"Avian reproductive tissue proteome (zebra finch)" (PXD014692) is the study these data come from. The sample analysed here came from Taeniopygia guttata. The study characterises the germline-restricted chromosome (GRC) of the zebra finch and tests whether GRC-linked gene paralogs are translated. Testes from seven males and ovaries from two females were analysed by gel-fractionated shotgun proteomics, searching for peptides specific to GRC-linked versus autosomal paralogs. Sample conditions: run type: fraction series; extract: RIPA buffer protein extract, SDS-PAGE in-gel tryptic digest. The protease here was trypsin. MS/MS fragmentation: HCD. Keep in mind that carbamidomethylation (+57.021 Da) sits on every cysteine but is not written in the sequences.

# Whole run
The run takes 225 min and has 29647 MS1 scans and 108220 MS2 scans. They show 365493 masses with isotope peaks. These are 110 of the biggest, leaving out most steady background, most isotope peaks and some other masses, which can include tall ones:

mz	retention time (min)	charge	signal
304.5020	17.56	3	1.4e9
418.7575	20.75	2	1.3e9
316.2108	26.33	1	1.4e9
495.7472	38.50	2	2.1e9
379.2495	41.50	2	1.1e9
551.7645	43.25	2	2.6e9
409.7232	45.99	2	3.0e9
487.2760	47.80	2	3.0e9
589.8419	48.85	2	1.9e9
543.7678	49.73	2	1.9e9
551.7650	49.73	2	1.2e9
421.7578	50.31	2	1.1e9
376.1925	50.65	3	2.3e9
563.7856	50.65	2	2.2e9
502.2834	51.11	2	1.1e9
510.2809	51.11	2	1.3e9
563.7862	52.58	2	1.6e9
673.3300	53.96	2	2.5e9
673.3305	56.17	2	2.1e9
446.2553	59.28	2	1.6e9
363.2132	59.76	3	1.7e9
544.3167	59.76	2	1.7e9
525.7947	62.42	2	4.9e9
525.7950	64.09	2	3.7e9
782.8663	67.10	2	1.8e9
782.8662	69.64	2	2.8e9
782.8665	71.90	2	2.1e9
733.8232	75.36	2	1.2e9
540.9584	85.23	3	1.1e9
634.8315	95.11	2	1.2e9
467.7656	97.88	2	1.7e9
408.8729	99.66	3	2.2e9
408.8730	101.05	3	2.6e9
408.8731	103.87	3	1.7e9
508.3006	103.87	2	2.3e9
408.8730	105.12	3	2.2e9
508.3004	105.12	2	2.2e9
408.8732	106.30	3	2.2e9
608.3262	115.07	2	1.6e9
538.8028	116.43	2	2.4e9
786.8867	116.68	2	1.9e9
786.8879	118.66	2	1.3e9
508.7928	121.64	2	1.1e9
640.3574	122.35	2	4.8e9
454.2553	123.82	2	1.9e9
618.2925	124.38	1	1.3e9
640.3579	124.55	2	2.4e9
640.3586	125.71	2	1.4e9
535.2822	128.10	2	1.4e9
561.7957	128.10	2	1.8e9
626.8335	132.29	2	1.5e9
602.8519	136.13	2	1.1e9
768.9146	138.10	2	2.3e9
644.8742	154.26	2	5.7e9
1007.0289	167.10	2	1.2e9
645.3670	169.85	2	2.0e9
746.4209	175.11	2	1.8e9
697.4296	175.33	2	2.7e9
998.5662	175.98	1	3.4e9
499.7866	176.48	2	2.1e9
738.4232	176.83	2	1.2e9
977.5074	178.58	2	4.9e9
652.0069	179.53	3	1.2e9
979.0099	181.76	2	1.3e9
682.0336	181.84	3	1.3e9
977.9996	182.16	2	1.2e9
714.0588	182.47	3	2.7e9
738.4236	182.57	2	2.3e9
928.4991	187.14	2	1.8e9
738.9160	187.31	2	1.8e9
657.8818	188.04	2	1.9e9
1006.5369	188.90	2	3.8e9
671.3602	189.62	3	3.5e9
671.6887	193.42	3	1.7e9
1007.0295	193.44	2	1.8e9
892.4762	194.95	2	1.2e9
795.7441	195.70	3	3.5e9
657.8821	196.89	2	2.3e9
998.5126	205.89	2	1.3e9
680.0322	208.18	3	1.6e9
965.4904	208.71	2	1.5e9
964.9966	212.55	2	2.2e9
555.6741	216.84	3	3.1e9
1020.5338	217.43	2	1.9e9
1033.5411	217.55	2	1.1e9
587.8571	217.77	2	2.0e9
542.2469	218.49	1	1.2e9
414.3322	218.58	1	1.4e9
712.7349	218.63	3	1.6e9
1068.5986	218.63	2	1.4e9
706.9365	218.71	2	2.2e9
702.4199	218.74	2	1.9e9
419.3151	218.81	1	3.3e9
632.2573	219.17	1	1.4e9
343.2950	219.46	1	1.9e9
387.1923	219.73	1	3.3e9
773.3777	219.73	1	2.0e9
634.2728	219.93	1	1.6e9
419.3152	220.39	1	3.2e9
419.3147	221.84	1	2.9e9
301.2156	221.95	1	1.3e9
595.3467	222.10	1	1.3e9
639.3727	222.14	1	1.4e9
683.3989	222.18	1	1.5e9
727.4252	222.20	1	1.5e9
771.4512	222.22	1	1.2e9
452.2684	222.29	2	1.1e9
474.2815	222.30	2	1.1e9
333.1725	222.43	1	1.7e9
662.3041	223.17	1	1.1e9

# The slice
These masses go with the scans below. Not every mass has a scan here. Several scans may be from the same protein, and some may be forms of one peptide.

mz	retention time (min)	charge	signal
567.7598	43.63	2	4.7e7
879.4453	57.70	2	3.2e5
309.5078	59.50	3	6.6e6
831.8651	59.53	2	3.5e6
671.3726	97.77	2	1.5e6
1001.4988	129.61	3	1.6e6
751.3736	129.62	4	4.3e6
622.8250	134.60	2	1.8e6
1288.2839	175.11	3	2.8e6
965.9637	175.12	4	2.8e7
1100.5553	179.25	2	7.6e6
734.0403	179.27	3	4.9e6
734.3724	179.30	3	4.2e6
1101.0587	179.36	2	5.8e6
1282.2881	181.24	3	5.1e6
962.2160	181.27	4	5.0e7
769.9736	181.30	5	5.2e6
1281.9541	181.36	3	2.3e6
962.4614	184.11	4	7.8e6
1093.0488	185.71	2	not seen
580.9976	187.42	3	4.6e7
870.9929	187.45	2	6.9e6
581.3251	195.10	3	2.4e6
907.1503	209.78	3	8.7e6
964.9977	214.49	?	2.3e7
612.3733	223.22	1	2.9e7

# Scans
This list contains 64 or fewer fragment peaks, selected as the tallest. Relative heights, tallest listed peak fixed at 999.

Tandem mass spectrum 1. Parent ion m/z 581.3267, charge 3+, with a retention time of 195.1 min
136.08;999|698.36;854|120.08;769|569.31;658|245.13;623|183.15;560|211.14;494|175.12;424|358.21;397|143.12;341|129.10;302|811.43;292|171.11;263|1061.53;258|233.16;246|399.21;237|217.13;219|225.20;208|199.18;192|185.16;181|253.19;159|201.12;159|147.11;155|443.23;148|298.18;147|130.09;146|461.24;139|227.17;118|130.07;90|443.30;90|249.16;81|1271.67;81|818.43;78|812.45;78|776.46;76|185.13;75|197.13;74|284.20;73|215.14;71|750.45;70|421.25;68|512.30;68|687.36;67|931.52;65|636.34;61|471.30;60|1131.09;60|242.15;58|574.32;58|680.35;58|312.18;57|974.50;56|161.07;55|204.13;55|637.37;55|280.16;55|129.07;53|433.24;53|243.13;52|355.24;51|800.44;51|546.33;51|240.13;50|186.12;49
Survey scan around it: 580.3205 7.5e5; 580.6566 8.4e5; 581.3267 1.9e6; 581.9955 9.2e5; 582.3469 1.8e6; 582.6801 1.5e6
Peptide candidates:
  LPFIPLSYIQ(+0.98)GLSHR 99%
From: Calcium load-activated calcium channel (TMCO1, A0A674HUH6)
Marked peaks:
ion	m/z
imm(F)	120.08
imm(Y)	136.08
int. GL-CO	143.12
int. GL	171.11
y1	175.12
a2	183.15
int. LS	201.12
b2	211.14
int. IQ(+0.98)-CO	215.14
int. PF-CO	217.13
int. IQ(+0.98)	243.13
int. PF	245.13
int. PLS-H2O	280.16
int. PLS	298.18
y2	312.18
b3	358.21
y3	399.21
a4	443.30
int. PLSY	461.24
b4	471.30
y4	512.30
y5	569.31
int. PLSYI	574.32
y11^2+	636.34
y6-H2O	680.35
y6	698.36
b7-H2O	750.45
y7	811.43
b8	931.52
y8	974.50
y9	1061.53
y11	1271.67

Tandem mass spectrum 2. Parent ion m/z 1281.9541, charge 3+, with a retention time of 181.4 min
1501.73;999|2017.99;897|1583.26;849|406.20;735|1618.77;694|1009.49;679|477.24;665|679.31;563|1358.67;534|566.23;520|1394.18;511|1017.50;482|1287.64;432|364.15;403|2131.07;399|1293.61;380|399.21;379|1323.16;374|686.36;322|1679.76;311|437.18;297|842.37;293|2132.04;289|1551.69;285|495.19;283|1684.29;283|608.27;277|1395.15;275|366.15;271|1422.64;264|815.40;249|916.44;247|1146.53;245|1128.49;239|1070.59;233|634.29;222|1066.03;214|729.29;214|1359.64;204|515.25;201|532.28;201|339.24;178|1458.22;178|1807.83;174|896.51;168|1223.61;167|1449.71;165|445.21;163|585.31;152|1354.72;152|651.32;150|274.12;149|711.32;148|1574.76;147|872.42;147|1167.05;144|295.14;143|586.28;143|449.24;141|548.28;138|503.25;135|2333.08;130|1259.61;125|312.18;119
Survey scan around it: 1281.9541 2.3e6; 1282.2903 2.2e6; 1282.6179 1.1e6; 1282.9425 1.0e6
Peptide candidates:
  IEYAMAYSQAAAGALSDIPLKQEEFETTETSVSHR 99%
From: Myeloid derived growth factor (H0YRB2)
Marked peaks:
ion	m/z
int. AMA	274.12
y2	312.18
int. PLK	339.24
int. EYA	364.15
int. YAM	366.15
y3	399.21
b3	406.20
int. YAMA	437.18
a4	449.24
b4	477.24
int. EYAM	495.19
y5	585.31
b5	608.27
a6	651.32
b6	679.31
y6	686.36
y7	815.40
b7	842.37
y8	916.44
y17^2+	1009.49
y9	1017.50
y18^2+	1066.03
b10	1128.49
y10	1146.53
y20^2+	1167.05
y21^2+	1223.61
y23^2+	1287.64
y11	1293.61
y24^2+	1323.16
y25^2+	1358.67
y26^2+	1394.18
y12	1422.64
y27-NH3^2+	1449.71
y27^2+	1458.22
y28^2+	1501.73
y13	1551.69
y29-NH3^2+	1574.76
y29^2+	1583.26
y30^2+	1618.77
y14	1679.76
y31^2+	1684.29
y15	1807.83
y17	2017.99
y18	2131.07
y20	2333.08

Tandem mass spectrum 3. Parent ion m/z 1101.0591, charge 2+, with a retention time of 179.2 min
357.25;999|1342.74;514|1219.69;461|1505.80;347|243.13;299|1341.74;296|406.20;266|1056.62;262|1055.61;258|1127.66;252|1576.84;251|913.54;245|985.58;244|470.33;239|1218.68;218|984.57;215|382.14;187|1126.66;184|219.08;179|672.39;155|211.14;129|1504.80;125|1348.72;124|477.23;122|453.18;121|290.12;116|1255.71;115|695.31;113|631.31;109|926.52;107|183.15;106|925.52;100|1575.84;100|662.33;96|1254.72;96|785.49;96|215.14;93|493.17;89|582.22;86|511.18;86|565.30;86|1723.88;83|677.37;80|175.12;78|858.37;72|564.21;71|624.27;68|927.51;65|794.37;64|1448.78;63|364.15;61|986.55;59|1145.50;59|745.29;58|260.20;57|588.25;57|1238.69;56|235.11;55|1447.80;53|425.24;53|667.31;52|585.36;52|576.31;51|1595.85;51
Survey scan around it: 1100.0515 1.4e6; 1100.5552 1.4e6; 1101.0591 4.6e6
Peptide candidates:
  IEYAM(+15.99)AYSQAAAGALSDIPLK as its M+2 isotope 99%
From: Myeloid derived growth factor (H0YRB2)
Marked peaks:
ion	m/z
int. IP-CO	183.15
int. IP	211.14
a2	215.14
int. AM(+15.99)	219.08
int. YA	235.11
b2	243.13
y2	260.20
int. AM(+15.99)A	290.12
y3	357.25
int. EYA	364.15
int. YAM(+15.99)	382.14
b3	406.20
int. YAM(+15.99)A	453.18
y4	470.33
b4	477.23
int. EYAM(+15.99)	511.18
y5	585.36
b5	624.27
b6-CH4SO	631.31
a6	667.31
y6	672.39
b6	695.31
b7-CH4SO	794.37
b7	858.37
y9	913.54
y10	984.57
y10 iso1	985.58
y11	1055.61
y11 iso1	1056.62
y12	1126.66
y12 iso1	1127.66
y13	1254.72
y13 iso1	1255.71
y14	1341.74
y14 iso1	1342.74
y15	1504.80
y15 iso1	1505.80
y16	1575.84
y16 iso1	1576.84

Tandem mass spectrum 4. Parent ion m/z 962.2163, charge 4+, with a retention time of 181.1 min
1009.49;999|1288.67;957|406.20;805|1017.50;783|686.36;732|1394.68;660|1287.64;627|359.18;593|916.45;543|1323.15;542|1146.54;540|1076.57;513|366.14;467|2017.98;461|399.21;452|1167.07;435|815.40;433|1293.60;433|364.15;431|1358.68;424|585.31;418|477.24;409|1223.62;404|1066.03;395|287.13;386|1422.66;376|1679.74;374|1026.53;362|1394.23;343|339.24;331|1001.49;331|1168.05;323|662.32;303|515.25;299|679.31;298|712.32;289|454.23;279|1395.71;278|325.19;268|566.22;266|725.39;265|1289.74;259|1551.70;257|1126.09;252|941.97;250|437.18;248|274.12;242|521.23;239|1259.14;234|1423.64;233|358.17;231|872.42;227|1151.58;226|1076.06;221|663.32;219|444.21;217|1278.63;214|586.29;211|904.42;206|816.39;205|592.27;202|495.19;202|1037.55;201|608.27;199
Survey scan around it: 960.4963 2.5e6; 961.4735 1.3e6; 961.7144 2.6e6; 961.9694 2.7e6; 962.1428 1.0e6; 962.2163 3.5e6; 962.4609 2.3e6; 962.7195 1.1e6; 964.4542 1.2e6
Peptide candidates:
  IEYAMAYSQAAAGALSDIPLKQEEFETTETSVSHR as its M+2 isotope 95%
From: Myeloid derived growth factor (H0YRB2)
Marked peaks:
ion	m/z
int. AMA	274.12
int. SQA	287.13
int. PLK	339.24
int. SQAA	358.17
int. EYA	364.15
y3	399.21
b3	406.20
int. YAMA	437.18
b4	477.24
int. EYAM	495.19
int. KQEE	515.25
y5	585.31
b5	608.27
b6	679.31
y6	686.36
int. PLKQEE	725.39
y7	815.40
y15^2+	904.42
y8	916.45
y28^3+	1001.49
y17^2+	1009.49
y9	1017.50
y18^2+	1066.03
y10	1146.54
y20^2+	1167.07
y21^2+	1223.62
y22^2+	1259.14
y23-H2O^2+	1278.63
y23^2+	1287.64
y11	1293.60
y24^2+	1323.15
y25^2+	1358.68
y12	1422.66
y13	1551.70
y14	1679.74
y17	2017.98

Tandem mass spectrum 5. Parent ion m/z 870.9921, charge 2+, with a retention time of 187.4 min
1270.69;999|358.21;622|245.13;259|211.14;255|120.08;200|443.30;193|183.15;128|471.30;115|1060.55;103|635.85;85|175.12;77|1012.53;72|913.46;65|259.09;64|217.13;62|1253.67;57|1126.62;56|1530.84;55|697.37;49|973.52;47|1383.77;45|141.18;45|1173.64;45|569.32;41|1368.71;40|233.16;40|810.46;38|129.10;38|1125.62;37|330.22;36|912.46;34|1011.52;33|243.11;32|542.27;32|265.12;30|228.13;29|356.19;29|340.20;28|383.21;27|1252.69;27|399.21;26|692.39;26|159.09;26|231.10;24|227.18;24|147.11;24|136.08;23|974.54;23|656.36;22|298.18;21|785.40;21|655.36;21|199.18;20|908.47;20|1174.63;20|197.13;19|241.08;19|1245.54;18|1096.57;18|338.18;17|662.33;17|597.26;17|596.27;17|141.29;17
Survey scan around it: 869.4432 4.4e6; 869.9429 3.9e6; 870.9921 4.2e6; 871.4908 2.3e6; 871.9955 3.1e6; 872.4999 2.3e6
Against scan 1, the neutral mass is about 0.99 Da lighter. The peaks in common include scan 1's b2, b3, b4, y1, y3 and y5. Moved by the same mass: scan 1's y6 to 697.37, y7 to 810.46, y8 to 973.52, y9 to 1060.55, y11 to 1270.69.
Peptide candidates:
  LPFIPLSYIQGLSHR 99%
From: Calcium load-activated calcium channel (TMCO1, A0A674HUH6)
Marked peaks:
ion	m/z
imm(F)	120.08
imm(Y)	136.08
y1	175.12
a2	183.15
b2	211.14
int. PF-CO	217.13
int. PF	245.13
int. PLS	298.18
a3	330.22
int. LSH	338.18
b3-H2O	340.20
b3	358.21
y3	399.21
a4	443.30
b4	471.30
y5	569.32
y11^2+	635.85
y12^2+	692.39
y6	697.37
y7	810.46
y8	973.52
y9	1060.55
y10	1173.64
y11-H2O	1252.69
y11-NH3	1253.67
y11	1270.69
y12	1383.77
y13	1530.84

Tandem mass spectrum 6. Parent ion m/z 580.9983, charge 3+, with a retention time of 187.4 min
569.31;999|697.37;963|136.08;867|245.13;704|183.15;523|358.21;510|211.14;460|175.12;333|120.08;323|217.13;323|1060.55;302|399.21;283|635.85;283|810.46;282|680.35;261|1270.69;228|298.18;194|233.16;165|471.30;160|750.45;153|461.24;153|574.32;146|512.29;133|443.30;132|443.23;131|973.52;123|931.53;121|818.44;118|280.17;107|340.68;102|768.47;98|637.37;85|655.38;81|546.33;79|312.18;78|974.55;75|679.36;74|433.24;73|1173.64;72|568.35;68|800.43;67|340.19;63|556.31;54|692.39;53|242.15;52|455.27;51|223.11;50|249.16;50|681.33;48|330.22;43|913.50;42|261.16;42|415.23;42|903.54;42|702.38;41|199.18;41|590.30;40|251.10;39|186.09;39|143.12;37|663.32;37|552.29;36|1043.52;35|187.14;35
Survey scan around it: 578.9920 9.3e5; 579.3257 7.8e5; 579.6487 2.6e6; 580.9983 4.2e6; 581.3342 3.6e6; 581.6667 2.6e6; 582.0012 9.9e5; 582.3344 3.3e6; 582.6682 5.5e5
Same neutral mass as scan 5, at another charge and at about the same time. The peaks in common include scan 5's y6, y7, y8, y9, y10, y11, y11^2+ and y12^2+.
Peptide candidates:
  LPFIPLSYIQGLSHR 98%
From: Calcium load-activated calcium channel (TMCO1, A0A674HUH6)
Marked peaks:
ion	m/z
imm(F)	120.08
imm(Y)	136.08
y1	175.12
a2	183.15
int. QG	186.09
b2	211.14
int. PF-CO	217.13
int. SY-CO	223.11
int. FI-CO	233.16
int. IQ	242.15
int. PF	245.13
int. SY	251.10
int. FI	261.16
int. PLS-H2O	280.17
int. PLS	298.18
y2	312.18
a3	330.22
y6-H2O^2+	340.19
y6-NH3^2+	340.68
b3	358.21
y3	399.21
a4	443.30
int. PFIP	455.27
int. PLSY	461.24
b4	471.30
y4	512.29
y5-NH3	552.29
b5	568.35
y5	569.31
int. PLSYI	574.32
y11^2+	635.85
int. PFIPLS	655.38
y6-H2O	679.36
y6-NH3	680.35
y12^2+	692.39
y6	697.37
int. PLSYIQ	702.38
b7-H2O	750.45
b7	768.47
y7	810.46
b8	931.53
y8	973.52
y9-NH3	1043.52
y9	1060.55
y10	1173.64
y11	1270.69

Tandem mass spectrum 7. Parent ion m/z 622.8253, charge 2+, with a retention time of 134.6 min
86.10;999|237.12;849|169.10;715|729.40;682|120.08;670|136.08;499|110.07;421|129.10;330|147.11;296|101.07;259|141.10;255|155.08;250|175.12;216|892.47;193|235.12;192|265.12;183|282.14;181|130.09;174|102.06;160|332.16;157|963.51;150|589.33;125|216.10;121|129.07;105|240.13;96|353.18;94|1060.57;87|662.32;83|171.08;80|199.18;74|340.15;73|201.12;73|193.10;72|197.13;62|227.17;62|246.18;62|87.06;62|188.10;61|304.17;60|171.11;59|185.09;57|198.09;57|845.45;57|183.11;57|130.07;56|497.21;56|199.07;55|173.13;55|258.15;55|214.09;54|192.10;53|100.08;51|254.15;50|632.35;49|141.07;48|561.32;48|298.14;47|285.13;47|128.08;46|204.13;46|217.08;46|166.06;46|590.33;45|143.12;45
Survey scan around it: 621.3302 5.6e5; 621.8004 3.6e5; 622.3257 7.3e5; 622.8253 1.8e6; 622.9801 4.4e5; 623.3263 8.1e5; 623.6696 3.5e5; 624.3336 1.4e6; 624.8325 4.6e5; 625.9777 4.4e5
Peptide candidates:
  (+42.01)-AAPAYPAWVTR 99%
From: Coiled-coil-helix-coiled-coil-helix domain containing 1 (CHCHD1, A0A674G8Z9)
Marked peaks:
ion	m/z
imm(Y)	136.08
y1	175.12
b2	185.09
int. APA	240.13
a3	254.15
b3	282.14
int. PAY	332.16
b4	353.18
y4	561.32
y5	632.35
y6	729.40
y7	892.47
y8	963.51

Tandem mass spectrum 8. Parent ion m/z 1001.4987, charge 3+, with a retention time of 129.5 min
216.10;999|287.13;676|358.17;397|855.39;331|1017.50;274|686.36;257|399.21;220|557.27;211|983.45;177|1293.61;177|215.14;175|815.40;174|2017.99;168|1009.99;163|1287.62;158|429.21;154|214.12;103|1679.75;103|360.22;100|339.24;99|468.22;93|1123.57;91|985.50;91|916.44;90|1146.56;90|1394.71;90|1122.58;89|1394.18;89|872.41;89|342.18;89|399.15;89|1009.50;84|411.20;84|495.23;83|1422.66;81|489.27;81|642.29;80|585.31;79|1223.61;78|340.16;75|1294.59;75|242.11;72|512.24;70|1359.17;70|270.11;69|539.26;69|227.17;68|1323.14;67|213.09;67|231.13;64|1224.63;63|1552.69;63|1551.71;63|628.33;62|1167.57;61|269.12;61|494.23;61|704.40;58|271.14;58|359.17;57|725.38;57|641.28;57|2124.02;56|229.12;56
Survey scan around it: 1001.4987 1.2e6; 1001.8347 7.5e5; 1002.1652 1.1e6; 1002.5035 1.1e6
Relative to scan 2, this peptide measures about 841.37 Da lighter. Recurring here: scan 2's y13, y14, y17, y17^2+, y21^2+, y23^2+, y24^2+ and y26^2+. Shifted by that mass: that scan's b10 to 287.13 (b3 here).
Peptide candidates:
  SQAAAGALSDIPLKQEEFETTETSVSHR 99%
From: Myeloid derived growth factor (H0YRB2)
Marked peaks:
ion	m/z
int. AAA	214.12
b2	216.10
int. DI	229.12
b3-H2O	269.12
b3-NH3	270.11
int. QAA	271.14
b3	287.13
int. PLK	339.24
b4-H2O	340.16
int. QAAA	342.18
b4	358.17
y3	399.21
b5-H2O	411.20
b5	429.21
b6-H2O	468.22
b7-H2O	539.26
b7	557.27
y5	585.31
y6	686.36
int. PLKQEE	725.38
y7	815.40
b10-NH3	855.39
b10	872.41
y8	916.44
b11	985.50
y17^2+	1009.50
y9	1017.50
y19^2+	1123.57
y10	1146.56
y21^2+	1223.61
y23^2+	1287.62
y11	1293.61
y24^2+	1323.14
y26^2+	1394.18
y12	1422.66
y13	1551.71
y14	1679.75
y17	2017.99

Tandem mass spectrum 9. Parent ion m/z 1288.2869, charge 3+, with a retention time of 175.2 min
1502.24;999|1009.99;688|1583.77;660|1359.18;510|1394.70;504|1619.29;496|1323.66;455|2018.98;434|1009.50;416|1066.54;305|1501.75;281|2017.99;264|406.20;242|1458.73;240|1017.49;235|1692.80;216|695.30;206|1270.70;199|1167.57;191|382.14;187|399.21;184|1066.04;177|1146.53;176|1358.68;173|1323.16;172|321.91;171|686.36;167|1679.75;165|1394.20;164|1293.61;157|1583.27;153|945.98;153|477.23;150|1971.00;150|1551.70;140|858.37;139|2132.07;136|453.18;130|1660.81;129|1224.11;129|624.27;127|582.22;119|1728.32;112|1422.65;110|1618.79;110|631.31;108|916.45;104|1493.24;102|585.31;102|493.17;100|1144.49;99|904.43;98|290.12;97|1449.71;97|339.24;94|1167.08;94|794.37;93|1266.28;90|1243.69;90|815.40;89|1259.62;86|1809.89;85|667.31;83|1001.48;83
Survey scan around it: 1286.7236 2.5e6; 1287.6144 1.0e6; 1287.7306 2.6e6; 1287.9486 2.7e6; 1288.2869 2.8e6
Peptide candidates:
  IEYAM(+15.99)AYSQAAAGALSDIPLKQEEFETTETSVSHR as its M+3 isotope 65%
  IEYAM(+15.99)AYSQ(+0.98)AAAGALSDIPLKQEEFETTETSVSHR as its M+2 isotope 20%
  IEYAM(+15.99)AYSQAAAGALSDIPLKQ(+0.98)EEFETTETSVSHR as its M+2 isotope 15%
From: Myeloid derived growth factor (H0YRB2)
Marked peaks (first sequence):
ion	m/z
int. AM(+15.99)A	290.12
int. PLK	339.24
int. YAM(+15.99)	382.14
y3	399.21
b3	406.20
int. YAM(+15.99)A	453.18
b4	477.23
y5	585.31
b5	624.27
b6-CH4SO	631.31
a6	667.31
y6	686.36
b6	695.30
b7-CH4SO	794.37
y7	815.40
b7	858.37
y15^2+	904.43
y8	916.45
y17^2+	1009.50
y17^2+ iso1	1009.99
y9	1017.49
y18^2+	1066.04
y18^2+ iso1	1066.54
b10	1144.49
y10	1146.53
y11	1293.61
y24^2+	1323.16
y24^2+ iso1	1323.66
y25^2+	1358.68
y25^2+ iso1	1359.18
y26^2+	1394.20
y26^2+ iso1	1394.70
y12	1422.65
y27-NH3^2+	1449.71
y28-NH3^2+	1493.24
y28^2+	1501.75
y28^2+ iso1	1502.24
y13	1551.70
y29^2+	1583.27
y29^2+ iso1	1583.77
y30^2+	1618.79
y30^2+ iso1	1619.29
y14	1679.75
y17	2017.99
y17 iso1	2018.98

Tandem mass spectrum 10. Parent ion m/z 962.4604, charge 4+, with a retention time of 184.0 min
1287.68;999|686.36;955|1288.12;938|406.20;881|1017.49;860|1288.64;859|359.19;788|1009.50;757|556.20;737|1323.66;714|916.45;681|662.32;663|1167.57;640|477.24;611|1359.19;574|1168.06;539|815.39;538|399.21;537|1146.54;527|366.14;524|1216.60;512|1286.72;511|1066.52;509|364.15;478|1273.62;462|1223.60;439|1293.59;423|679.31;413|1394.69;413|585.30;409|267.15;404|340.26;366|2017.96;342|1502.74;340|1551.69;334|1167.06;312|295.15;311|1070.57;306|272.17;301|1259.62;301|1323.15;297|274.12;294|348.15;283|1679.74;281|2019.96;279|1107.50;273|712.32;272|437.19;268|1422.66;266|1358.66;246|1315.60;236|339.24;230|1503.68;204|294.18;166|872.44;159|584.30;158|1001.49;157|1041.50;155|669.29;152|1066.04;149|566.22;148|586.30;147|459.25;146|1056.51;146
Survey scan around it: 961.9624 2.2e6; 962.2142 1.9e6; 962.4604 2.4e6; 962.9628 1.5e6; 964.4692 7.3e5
Peptide candidates:
  IEYAMAYSQAAAGALSDIPLKQEEFETTETSVSHR as its M+3 isotope 50%
  IEYAMAYSQ(+0.98)AAAGALSDIPLKQEEFETTETSVSHR as its M+2 isotope 45%
From: Myeloid derived growth factor (H0YRB2)
Marked peaks (first sequence):
ion	m/z
int. AMA	274.12
int. PLK	339.24
int. EYA	364.15
int. YAM	366.14
y3	399.21
b3	406.20
int. YAMA	437.19
b4	477.24
y5	585.30
b6	679.31
y6	686.36
y7	815.39
y8	916.45
y28^3+	1001.49
y17^2+	1009.50
y9	1017.49
y18^2+	1066.04
y10	1146.54
y20^2+	1167.06
y21^2+	1223.60
y11	1293.59
y24^2+	1323.15
y24^2+ iso1	1323.66
y25^2+	1358.66
y12	1422.66
y13	1551.69
y14	1679.74
y17	2017.96
b20-NH3	2019.96

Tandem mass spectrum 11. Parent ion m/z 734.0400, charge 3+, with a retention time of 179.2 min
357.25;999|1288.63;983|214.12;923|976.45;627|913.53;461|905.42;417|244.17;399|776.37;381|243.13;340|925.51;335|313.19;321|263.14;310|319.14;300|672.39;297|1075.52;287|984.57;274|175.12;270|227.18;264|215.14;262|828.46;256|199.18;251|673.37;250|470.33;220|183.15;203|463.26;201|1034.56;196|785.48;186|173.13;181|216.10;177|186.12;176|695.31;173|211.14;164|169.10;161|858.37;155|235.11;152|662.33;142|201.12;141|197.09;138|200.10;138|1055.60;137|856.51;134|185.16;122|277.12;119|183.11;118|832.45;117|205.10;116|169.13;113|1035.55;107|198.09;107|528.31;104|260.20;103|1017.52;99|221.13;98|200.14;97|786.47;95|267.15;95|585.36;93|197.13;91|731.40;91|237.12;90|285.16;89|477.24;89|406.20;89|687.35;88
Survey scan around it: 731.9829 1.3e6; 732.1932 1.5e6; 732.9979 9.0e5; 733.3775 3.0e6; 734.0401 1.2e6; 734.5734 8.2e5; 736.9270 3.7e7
Peptide candidates:
  IEYAM(+15.99)AYSQAAAGALSDIPLK as its M+1 isotope 98%
From: Myeloid derived growth factor (H0YRB2)
Marked peaks:
ion	m/z
int. AAG	200.10
int. AAA	214.12
a2	215.14
b2	243.13
y2	260.20
int. AGAL	313.19
y3	357.25
b3	406.20
y4	470.33
b4	477.24
y11^2+	528.31
y5	585.36
y6	672.39
b6	695.31
y7	785.48
y8	856.51
b7	858.37
y9	913.53
y10	984.57
y11	1055.60

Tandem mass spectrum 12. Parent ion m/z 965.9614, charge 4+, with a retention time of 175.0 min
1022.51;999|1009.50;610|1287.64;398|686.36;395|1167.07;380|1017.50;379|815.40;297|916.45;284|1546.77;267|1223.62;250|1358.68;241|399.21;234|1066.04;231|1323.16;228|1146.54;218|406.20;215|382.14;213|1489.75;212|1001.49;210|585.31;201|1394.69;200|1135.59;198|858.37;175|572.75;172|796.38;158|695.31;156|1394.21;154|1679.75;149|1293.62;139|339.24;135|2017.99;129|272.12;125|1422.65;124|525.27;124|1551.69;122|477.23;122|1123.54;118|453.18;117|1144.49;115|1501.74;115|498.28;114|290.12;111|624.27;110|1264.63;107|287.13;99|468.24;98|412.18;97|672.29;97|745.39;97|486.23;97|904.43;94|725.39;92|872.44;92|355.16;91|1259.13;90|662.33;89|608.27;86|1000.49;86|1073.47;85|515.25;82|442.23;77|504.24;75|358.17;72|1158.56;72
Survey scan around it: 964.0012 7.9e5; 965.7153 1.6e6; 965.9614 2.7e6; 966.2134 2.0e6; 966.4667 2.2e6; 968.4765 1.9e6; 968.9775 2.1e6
Peptide candidates:
  IEYAM(+15.99)AYSQAAAGALSDIPLKQEEFETTETSVSHR as its M+1 isotope 99%
From: Myeloid derived growth factor (H0YRB2)
Marked peaks:
ion	m/z
int. SQA	287.13
int. AM(+15.99)A	290.12
int. PLK	339.24
int. SQAA	358.17
int. YAM(+15.99)	382.14
y3	399.21
b3	406.20
int. YAM(+15.99)A	453.18
b4	477.23
y4	498.28
int. KQEE	515.25
y5	585.31
b5	624.27
y6	686.36
b6	695.31
int. PLKQEE	725.39
y7	815.40
b7	858.37
y15^2+	904.43
y8	916.45
y17-H2O^2+	1000.49
y28^3+	1001.49
y17^2+	1009.50
y9	1017.50
y18^2+	1066.04
b9	1073.47
y19^2+	1123.54
b10	1144.49
y10	1146.54
y20-NH3^2+	1158.56
y20^2+	1167.07
y21^2+	1223.62
y22^2+	1259.13
y23^2+	1287.64
y11	1293.62
y24^2+	1323.16
y25^2+	1358.68
y12	1422.65
y28^2+	1501.74
y13	1551.69
y14	1679.75
y17	2017.99

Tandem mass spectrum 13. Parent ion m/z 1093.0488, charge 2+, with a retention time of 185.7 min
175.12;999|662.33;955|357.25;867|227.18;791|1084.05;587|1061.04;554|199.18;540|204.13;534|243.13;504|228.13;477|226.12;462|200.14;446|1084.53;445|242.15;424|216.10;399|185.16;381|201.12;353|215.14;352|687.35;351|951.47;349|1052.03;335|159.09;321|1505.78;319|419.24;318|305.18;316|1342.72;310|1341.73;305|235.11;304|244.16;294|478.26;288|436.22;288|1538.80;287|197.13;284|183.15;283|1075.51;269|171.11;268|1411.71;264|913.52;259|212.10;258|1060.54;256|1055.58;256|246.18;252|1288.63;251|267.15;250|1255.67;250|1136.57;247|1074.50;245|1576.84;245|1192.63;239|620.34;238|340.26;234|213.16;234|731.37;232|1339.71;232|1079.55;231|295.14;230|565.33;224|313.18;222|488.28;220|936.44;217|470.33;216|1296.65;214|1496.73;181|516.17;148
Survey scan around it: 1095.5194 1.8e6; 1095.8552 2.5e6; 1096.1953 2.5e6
Peptide candidates:
  IEYAMAYSQ(+0.98)AAAGALSDIPLK as its M+1 isotope 55%
From: Myeloid derived growth factor (H0YRB2), if the peptide is right
Marked peaks:
ion	m/z
a2	215.14
b2	243.13
y3	357.25
y4	470.33
y9	913.52
precursor-NH3^2+	1084.05
y13	1255.67
y14	1342.72
y15	1505.78
y16	1576.84

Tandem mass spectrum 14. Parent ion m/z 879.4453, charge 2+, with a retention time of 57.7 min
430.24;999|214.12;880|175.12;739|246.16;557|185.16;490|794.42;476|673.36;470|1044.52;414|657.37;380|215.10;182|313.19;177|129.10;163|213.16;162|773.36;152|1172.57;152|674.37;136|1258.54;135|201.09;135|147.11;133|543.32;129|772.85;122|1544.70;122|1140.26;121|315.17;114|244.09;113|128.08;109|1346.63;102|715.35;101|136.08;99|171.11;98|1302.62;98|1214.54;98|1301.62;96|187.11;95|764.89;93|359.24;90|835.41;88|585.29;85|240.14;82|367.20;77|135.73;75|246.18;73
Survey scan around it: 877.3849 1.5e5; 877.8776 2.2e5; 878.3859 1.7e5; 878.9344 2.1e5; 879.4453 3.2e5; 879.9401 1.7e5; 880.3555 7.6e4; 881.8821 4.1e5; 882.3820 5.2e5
Peptide candidates: unidentified

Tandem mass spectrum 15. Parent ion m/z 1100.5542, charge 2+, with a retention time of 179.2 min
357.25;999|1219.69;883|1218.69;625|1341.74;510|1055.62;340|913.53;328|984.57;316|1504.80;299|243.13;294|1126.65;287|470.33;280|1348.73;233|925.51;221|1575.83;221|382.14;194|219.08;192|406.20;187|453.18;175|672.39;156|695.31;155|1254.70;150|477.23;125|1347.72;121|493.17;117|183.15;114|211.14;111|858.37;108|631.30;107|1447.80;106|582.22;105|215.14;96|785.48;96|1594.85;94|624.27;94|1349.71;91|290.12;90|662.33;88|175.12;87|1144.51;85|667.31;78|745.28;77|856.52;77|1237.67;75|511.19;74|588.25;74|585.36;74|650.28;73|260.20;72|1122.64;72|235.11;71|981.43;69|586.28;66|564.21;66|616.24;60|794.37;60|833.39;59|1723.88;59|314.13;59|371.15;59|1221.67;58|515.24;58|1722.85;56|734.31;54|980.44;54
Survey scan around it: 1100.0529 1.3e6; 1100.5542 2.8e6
Peptide candidates:
  IEYAM(+15.99)AYSQAAAGALSDIPLK as its M+1 isotope 99%
From: Myeloid derived growth factor (H0YRB2)
Marked peaks:
ion	m/z
int. IP-CO	183.15
int. IP	211.14
a2	215.14
int. AM(+15.99)	219.08
int. YA	235.11
b2	243.13
y2	260.20
int. AM(+15.99)A	290.12
y3	357.25
b3	406.20
int. YAM(+15.99)A	453.18
y4	470.33
b4	477.23
int. EYAM(+15.99)	511.19
y5	585.36
b5	624.27
b6-CH4SO	631.30
a6	667.31
y6	672.39
b6	695.31
y7	785.48
b7-CH4SO	794.37
y8	856.52
b7	858.37
y9	913.53
y10	984.57
y11	1055.62
y12	1126.65
b10	1144.51
y13-NH3	1237.67
y13	1254.70
y14	1341.74
y15	1504.80
y16	1575.83

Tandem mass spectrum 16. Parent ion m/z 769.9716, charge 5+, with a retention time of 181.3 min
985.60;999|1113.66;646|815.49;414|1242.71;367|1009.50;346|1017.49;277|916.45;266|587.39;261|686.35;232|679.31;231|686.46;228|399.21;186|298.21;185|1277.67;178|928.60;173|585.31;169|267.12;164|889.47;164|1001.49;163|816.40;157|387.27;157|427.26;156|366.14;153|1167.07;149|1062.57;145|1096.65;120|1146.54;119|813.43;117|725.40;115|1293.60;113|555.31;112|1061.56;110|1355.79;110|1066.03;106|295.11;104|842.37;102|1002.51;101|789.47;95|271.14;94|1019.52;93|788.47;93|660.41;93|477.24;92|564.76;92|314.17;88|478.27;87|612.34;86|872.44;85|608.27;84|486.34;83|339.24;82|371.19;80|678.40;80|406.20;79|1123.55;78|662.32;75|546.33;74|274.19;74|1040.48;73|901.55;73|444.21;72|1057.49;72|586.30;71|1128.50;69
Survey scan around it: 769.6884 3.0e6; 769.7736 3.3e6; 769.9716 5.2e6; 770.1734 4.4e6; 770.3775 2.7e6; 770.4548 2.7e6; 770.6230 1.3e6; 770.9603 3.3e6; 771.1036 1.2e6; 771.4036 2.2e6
Peptide candidates:
  IEYAMAYSQAAAGALSDIPLKQEEFETTETSVSHR as its M+2 isotope 98%
From: Myeloid derived growth factor (H0YRB2)
Marked peaks:
ion	m/z
int. QAA	271.14
int. PLK	339.24
int. YAM	366.14
y3	399.21
b3	406.20
b4	477.24
y5	585.31
b5	608.27
b6	679.31
y6	686.35
b7	842.37
y8	916.45
y28^3+	1001.49
y17^2+	1009.50
y9	1017.49
y18^2+	1066.03
y19^2+	1123.55
b10	1128.50
y10	1146.54
y20^2+	1167.07
y11	1293.60

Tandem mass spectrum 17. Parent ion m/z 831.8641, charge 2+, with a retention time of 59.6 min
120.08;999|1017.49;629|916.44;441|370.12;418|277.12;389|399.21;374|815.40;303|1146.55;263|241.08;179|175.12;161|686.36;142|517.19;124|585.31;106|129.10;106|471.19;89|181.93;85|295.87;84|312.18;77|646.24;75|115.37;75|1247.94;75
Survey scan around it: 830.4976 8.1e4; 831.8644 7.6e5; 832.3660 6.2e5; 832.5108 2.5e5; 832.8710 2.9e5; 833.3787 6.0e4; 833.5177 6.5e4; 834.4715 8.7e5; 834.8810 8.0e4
Compared with scan 8, the neutral mass is about 1339.76 Da lighter. Recurring here: that scan's y3, y5, y6, y7, y8, y9 and y10.
Peptide candidates:
  (-17.03)-QEEFETTETSVSHR 99%
From: Myeloid derived growth factor (H0YRB2)
Marked peaks:
ion	m/z
imm(F)	120.08
y1	175.12
b2	241.08
int. EF	277.12
y2	312.18
b3	370.12
y3	399.21
b4	517.19
y5	585.31
b5	646.24
y6	686.36
y7	815.40
y8	916.44
y9	1017.49
y10	1146.55

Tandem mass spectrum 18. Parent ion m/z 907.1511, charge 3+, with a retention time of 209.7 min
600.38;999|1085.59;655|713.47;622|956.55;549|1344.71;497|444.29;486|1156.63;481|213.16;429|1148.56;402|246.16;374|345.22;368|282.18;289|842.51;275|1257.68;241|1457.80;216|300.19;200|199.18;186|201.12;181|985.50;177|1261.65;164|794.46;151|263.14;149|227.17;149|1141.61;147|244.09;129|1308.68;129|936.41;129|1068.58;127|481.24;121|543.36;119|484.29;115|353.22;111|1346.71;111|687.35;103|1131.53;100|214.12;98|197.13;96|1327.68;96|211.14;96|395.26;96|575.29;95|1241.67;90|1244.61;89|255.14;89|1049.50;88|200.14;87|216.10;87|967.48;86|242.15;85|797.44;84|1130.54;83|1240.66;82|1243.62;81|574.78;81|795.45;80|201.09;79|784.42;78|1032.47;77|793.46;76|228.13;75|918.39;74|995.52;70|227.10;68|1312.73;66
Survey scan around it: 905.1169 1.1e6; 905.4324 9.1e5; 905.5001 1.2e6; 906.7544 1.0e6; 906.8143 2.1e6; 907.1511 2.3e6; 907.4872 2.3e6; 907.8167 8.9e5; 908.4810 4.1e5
Peptide candidates:
  VISLGDAQSNYLLSTAENELGVVVAR as its M+1 isotope 99%
From: Exosome component 1 (EXOSC1, A0A674G9M6)
Marked peaks:
ion	m/z
int. LL-CO	199.18
int. AE	201.09
int. IS	201.12
b2	213.16
int. QS	216.10
int. LL	227.17
int. EN	244.09
y2	246.16
b3-H2O	282.18
b3	300.19
y3	345.22
b4-H2O	395.26
y4	444.29
y5	543.36
y6	600.38
y7	713.47
b8	784.42
y8	842.51
y9	956.55
b10-H2O	967.48
b10	985.50
y10-NH3	1068.58
y10	1085.59
b11-H2O	1130.54
b11-NH3	1131.53
b11	1148.56
y11	1156.63
y12-NH3	1240.66
y12-NH3 iso1	1241.67
b12-H2O	1243.62
b12-NH3	1244.61
y12	1257.68
b12	1261.65
y13-NH3	1327.68
y13	1344.71
y14	1457.80

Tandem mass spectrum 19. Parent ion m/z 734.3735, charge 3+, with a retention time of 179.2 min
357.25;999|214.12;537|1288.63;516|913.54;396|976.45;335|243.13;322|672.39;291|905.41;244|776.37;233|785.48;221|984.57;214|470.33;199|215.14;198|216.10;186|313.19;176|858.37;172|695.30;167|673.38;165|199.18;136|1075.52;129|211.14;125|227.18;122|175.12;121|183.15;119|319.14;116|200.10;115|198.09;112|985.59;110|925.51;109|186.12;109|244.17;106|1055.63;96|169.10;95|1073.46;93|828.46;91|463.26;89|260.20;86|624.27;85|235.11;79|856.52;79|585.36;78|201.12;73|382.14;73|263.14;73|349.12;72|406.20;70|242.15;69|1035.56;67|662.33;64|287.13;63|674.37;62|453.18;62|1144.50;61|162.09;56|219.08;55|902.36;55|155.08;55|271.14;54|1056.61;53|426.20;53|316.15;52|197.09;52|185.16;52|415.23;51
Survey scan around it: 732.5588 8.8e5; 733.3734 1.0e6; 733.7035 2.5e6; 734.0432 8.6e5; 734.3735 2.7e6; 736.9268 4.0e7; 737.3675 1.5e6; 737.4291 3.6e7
Peptide candidates:
  IEYAM(+15.99)AYSQAAAGALSDIPLK as its M+2 isotope 99%
From: Myeloid derived growth factor (H0YRB2)
Marked peaks:
ion	m/z
int. IP-CO	183.15
int. SQ-H2O	198.09
int. QA	200.10
int. LS	201.12
int. IP	211.14
int. AAA	214.12
a2	215.14
int. SQ	216.10
int. AM(+15.99)	219.08
int. YA	235.11
int. GAL	242.15
b2	243.13
y2	260.20
int. QAA	271.14
int. SQA	287.13
int. AGAL	313.19
int. LSD	316.15
y3	357.25
int. YAM(+15.99)	382.14
b3	406.20
int. YAM(+15.99)A	453.18
y4	470.33
y5	585.36
b5	624.27
y6	672.39
b6	695.30
y7	785.48
y8	856.52
b7	858.37
y9	913.54
y10	984.57
b9	1073.46
b10	1144.50

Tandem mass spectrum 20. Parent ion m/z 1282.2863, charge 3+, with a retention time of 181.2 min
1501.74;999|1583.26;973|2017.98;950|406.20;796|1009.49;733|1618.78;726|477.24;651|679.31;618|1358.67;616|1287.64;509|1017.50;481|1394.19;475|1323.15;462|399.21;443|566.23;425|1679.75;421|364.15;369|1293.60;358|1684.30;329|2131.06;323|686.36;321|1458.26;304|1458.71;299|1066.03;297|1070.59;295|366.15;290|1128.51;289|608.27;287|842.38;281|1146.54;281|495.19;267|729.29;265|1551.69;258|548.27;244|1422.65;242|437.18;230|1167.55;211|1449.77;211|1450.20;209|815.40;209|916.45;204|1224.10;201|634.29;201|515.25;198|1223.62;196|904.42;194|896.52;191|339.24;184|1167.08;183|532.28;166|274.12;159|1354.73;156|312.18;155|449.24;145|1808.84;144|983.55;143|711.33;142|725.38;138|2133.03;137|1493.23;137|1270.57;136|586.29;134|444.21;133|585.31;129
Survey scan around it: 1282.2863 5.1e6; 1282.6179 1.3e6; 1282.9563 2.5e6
Peptide candidates:
  IEYAMAYSQAAAGALSDIPLKQEEFETTETSVSHR as its M+1 isotope 99%
From: Myeloid derived growth factor (H0YRB2)
Marked peaks:
ion	m/z
int. AMA	274.12
y2	312.18
int. PLK	339.24
int. EYA	364.15
int. YAM	366.15
y3	399.21
b3	406.20
int. YAMA	437.18
a4	449.24
b4	477.24
int. EYAM	495.19
int. KQEE	515.25
y5	585.31
b5	608.27
b6	679.31
y6	686.36
int. PLKQEE	725.38
y7	815.40
b7	842.38
y15^2+	904.42
y8	916.45
y17^2+	1009.49
y9	1017.50
y18^2+	1066.03
b10	1128.51
y10	1146.54
y20^2+	1167.08
b12	1270.57
y23^2+	1287.64
y11	1293.60
y24^2+	1323.15
y25^2+	1358.67
y26^2+	1394.19
y12	1422.65
y28-NH3^2+	1493.23
y28^2+	1501.74
y13	1551.69
y29^2+	1583.26
y30^2+	1618.78
y14	1679.75
y31^2+	1684.30
b18-H2O	1808.84
y17	2017.98
y18	2131.06

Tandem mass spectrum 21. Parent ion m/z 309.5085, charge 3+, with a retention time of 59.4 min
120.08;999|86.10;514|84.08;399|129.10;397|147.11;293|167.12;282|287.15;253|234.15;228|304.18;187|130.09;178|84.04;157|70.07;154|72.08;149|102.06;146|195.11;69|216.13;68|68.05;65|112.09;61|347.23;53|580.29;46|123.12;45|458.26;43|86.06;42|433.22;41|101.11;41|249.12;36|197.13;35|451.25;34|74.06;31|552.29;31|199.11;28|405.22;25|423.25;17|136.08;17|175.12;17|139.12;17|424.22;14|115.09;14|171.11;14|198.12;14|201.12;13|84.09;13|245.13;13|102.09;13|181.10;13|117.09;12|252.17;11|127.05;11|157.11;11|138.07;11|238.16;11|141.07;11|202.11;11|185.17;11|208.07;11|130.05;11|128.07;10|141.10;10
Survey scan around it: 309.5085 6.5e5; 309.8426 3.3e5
Peptide candidates:
  FRFELSK 80%
From: Myeloid derived growth factor (H0YRB2), if the peptide is right
Marked peaks:
ion	m/z
y1^2+	74.06
imm(E-H2O)	84.04
imm(K-NH3)	84.08
imm(L/I)	86.10
imm(K)	101.11
imm(E)	102.06
imm(R-NH3)	112.09
imm(F)	120.08
y1-H2O	129.10
y1-NH3	130.09
y1	147.11
int. LS	201.12
y2-H2O	216.13
y2	234.15
b2-NH3	287.15
b2	304.18
y3	347.23
a3	423.25
int. RFE	433.22
b3	451.25
y4-H2O	458.26
a4	552.29
b4	580.29

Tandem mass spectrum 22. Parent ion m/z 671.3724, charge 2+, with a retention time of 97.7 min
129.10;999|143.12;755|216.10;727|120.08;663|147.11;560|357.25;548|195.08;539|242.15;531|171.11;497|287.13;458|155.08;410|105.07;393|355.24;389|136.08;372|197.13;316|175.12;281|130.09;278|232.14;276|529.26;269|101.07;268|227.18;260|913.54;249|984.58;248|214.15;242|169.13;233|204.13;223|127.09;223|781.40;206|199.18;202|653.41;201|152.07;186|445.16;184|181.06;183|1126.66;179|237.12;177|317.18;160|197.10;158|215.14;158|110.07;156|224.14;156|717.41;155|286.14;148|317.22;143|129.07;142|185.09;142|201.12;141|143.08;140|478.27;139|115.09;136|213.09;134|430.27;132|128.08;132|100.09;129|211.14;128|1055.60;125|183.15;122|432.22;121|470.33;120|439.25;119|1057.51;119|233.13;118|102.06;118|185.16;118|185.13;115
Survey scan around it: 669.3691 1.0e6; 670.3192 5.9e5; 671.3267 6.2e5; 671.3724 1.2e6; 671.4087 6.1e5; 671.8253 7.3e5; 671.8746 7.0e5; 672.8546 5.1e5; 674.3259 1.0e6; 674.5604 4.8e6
Against scan 8, this peptide measures about 1660.74 Da lighter. The peaks in common include scan 8's b2 and b3. Shifted by that mass: that scan's y17 to 357.25 (y3 here).
Peptide candidates:
  SQAAAGALSDIPLK 99%
From: Myeloid derived growth factor (H0YRB2)
Marked peaks:
ion	m/z
imm(Q)	101.07
y1-H2O	129.10
y1-NH3	130.09
y1	147.11
b2	216.10
int. GAL	242.15
b3	287.13
y3	357.25
int. DIPL	439.25
y4	470.33
y9	913.54
y10	984.58

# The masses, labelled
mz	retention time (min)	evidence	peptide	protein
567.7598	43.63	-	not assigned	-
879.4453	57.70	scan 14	not assigned	-
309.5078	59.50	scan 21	FRFELSK (uncertain)	Myeloid derived growth factor (H0YRB2), if the peptide is right
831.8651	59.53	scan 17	(-17.03)-QEEFETTETSVSHR	Myeloid derived growth factor (H0YRB2)
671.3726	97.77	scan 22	SQAAAGALSDIPLK	Myeloid derived growth factor (H0YRB2)
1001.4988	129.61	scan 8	SQAAAGALSDIPLKQEEFETTETSVSHR	Myeloid derived growth factor (H0YRB2)
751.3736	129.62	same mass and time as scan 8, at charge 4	SQAAAGALSDIPLKQEEFETTETSVSHR	Myeloid derived growth factor (H0YRB2)
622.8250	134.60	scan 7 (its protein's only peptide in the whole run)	(+42.01)-AAPAYPAWVTR	CHCHD1 (rests on one peptide)
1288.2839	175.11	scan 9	IEYAM(+15.99)AYSQAAAGALSDIPLKQEEFETTETSVSHR as its M+3 isotope (uncertain)	Myeloid derived growth factor (H0YRB2)
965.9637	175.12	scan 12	IEYAM(+15.99)AYSQAAAGALSDIPLKQEEFETTETSVSHR as its M+1 isotope	Myeloid derived growth factor (H0YRB2)
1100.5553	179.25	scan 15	IEYAM(+15.99)AYSQAAAGALSDIPLK as its M+1 isotope	Myeloid derived growth factor (H0YRB2)
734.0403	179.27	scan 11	IEYAM(+15.99)AYSQAAAGALSDIPLK as its M+1 isotope	Myeloid derived growth factor (H0YRB2)
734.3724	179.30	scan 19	IEYAM(+15.99)AYSQAAAGALSDIPLK as its M+2 isotope	Myeloid derived growth factor (H0YRB2)
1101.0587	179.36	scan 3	IEYAM(+15.99)AYSQAAAGALSDIPLK as its M+2 isotope	Myeloid derived growth factor (H0YRB2)
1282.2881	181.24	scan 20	IEYAMAYSQAAAGALSDIPLKQEEFETTETSVSHR as its M+1 isotope	Myeloid derived growth factor (H0YRB2)
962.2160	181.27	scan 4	IEYAMAYSQAAAGALSDIPLKQEEFETTETSVSHR as its M+2 isotope	Myeloid derived growth factor (H0YRB2)
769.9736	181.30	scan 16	IEYAMAYSQAAAGALSDIPLKQEEFETTETSVSHR as its M+2 isotope	Myeloid derived growth factor (H0YRB2)
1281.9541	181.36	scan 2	IEYAMAYSQAAAGALSDIPLKQEEFETTETSVSHR	Myeloid derived growth factor (H0YRB2)
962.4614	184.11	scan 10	IEYAMAYSQAAAGALSDIPLKQEEFETTETSVSHR as its M+3 isotope (uncertain)	Myeloid derived growth factor (H0YRB2)
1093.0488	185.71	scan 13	IEYAMAYSQ(+0.98)AAAGALSDIPLK as its M+1 isotope (uncertain)	Myeloid derived growth factor (H0YRB2), if the peptide is right
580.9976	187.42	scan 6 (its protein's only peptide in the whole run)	LPFIPLSYIQGLSHR	TMCO1 (rests on one peptide)
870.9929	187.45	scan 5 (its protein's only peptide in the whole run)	LPFIPLSYIQGLSHR	TMCO1 (rests on one peptide)
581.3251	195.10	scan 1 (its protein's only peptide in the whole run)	LPFIPLSYIQ(+0.98)GLSHR	TMCO1 (rests on one peptide)
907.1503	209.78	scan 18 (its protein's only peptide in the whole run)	VISLGDAQSNYLLSTAENELGVVVAR as its M+1 isotope	EXOSC1 (rests on one peptide)
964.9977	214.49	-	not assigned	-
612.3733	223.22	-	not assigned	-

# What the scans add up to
- Scans 2, 3, 4, 8, 9, 10, 11, 12, 15, 16, 17, 19, 20 and 22: 5 peptides of Myeloid derived growth factor (H0YRB2). These scans cover residues 242-276 of its 298 residues. Scans 13 and 21 may belong here too.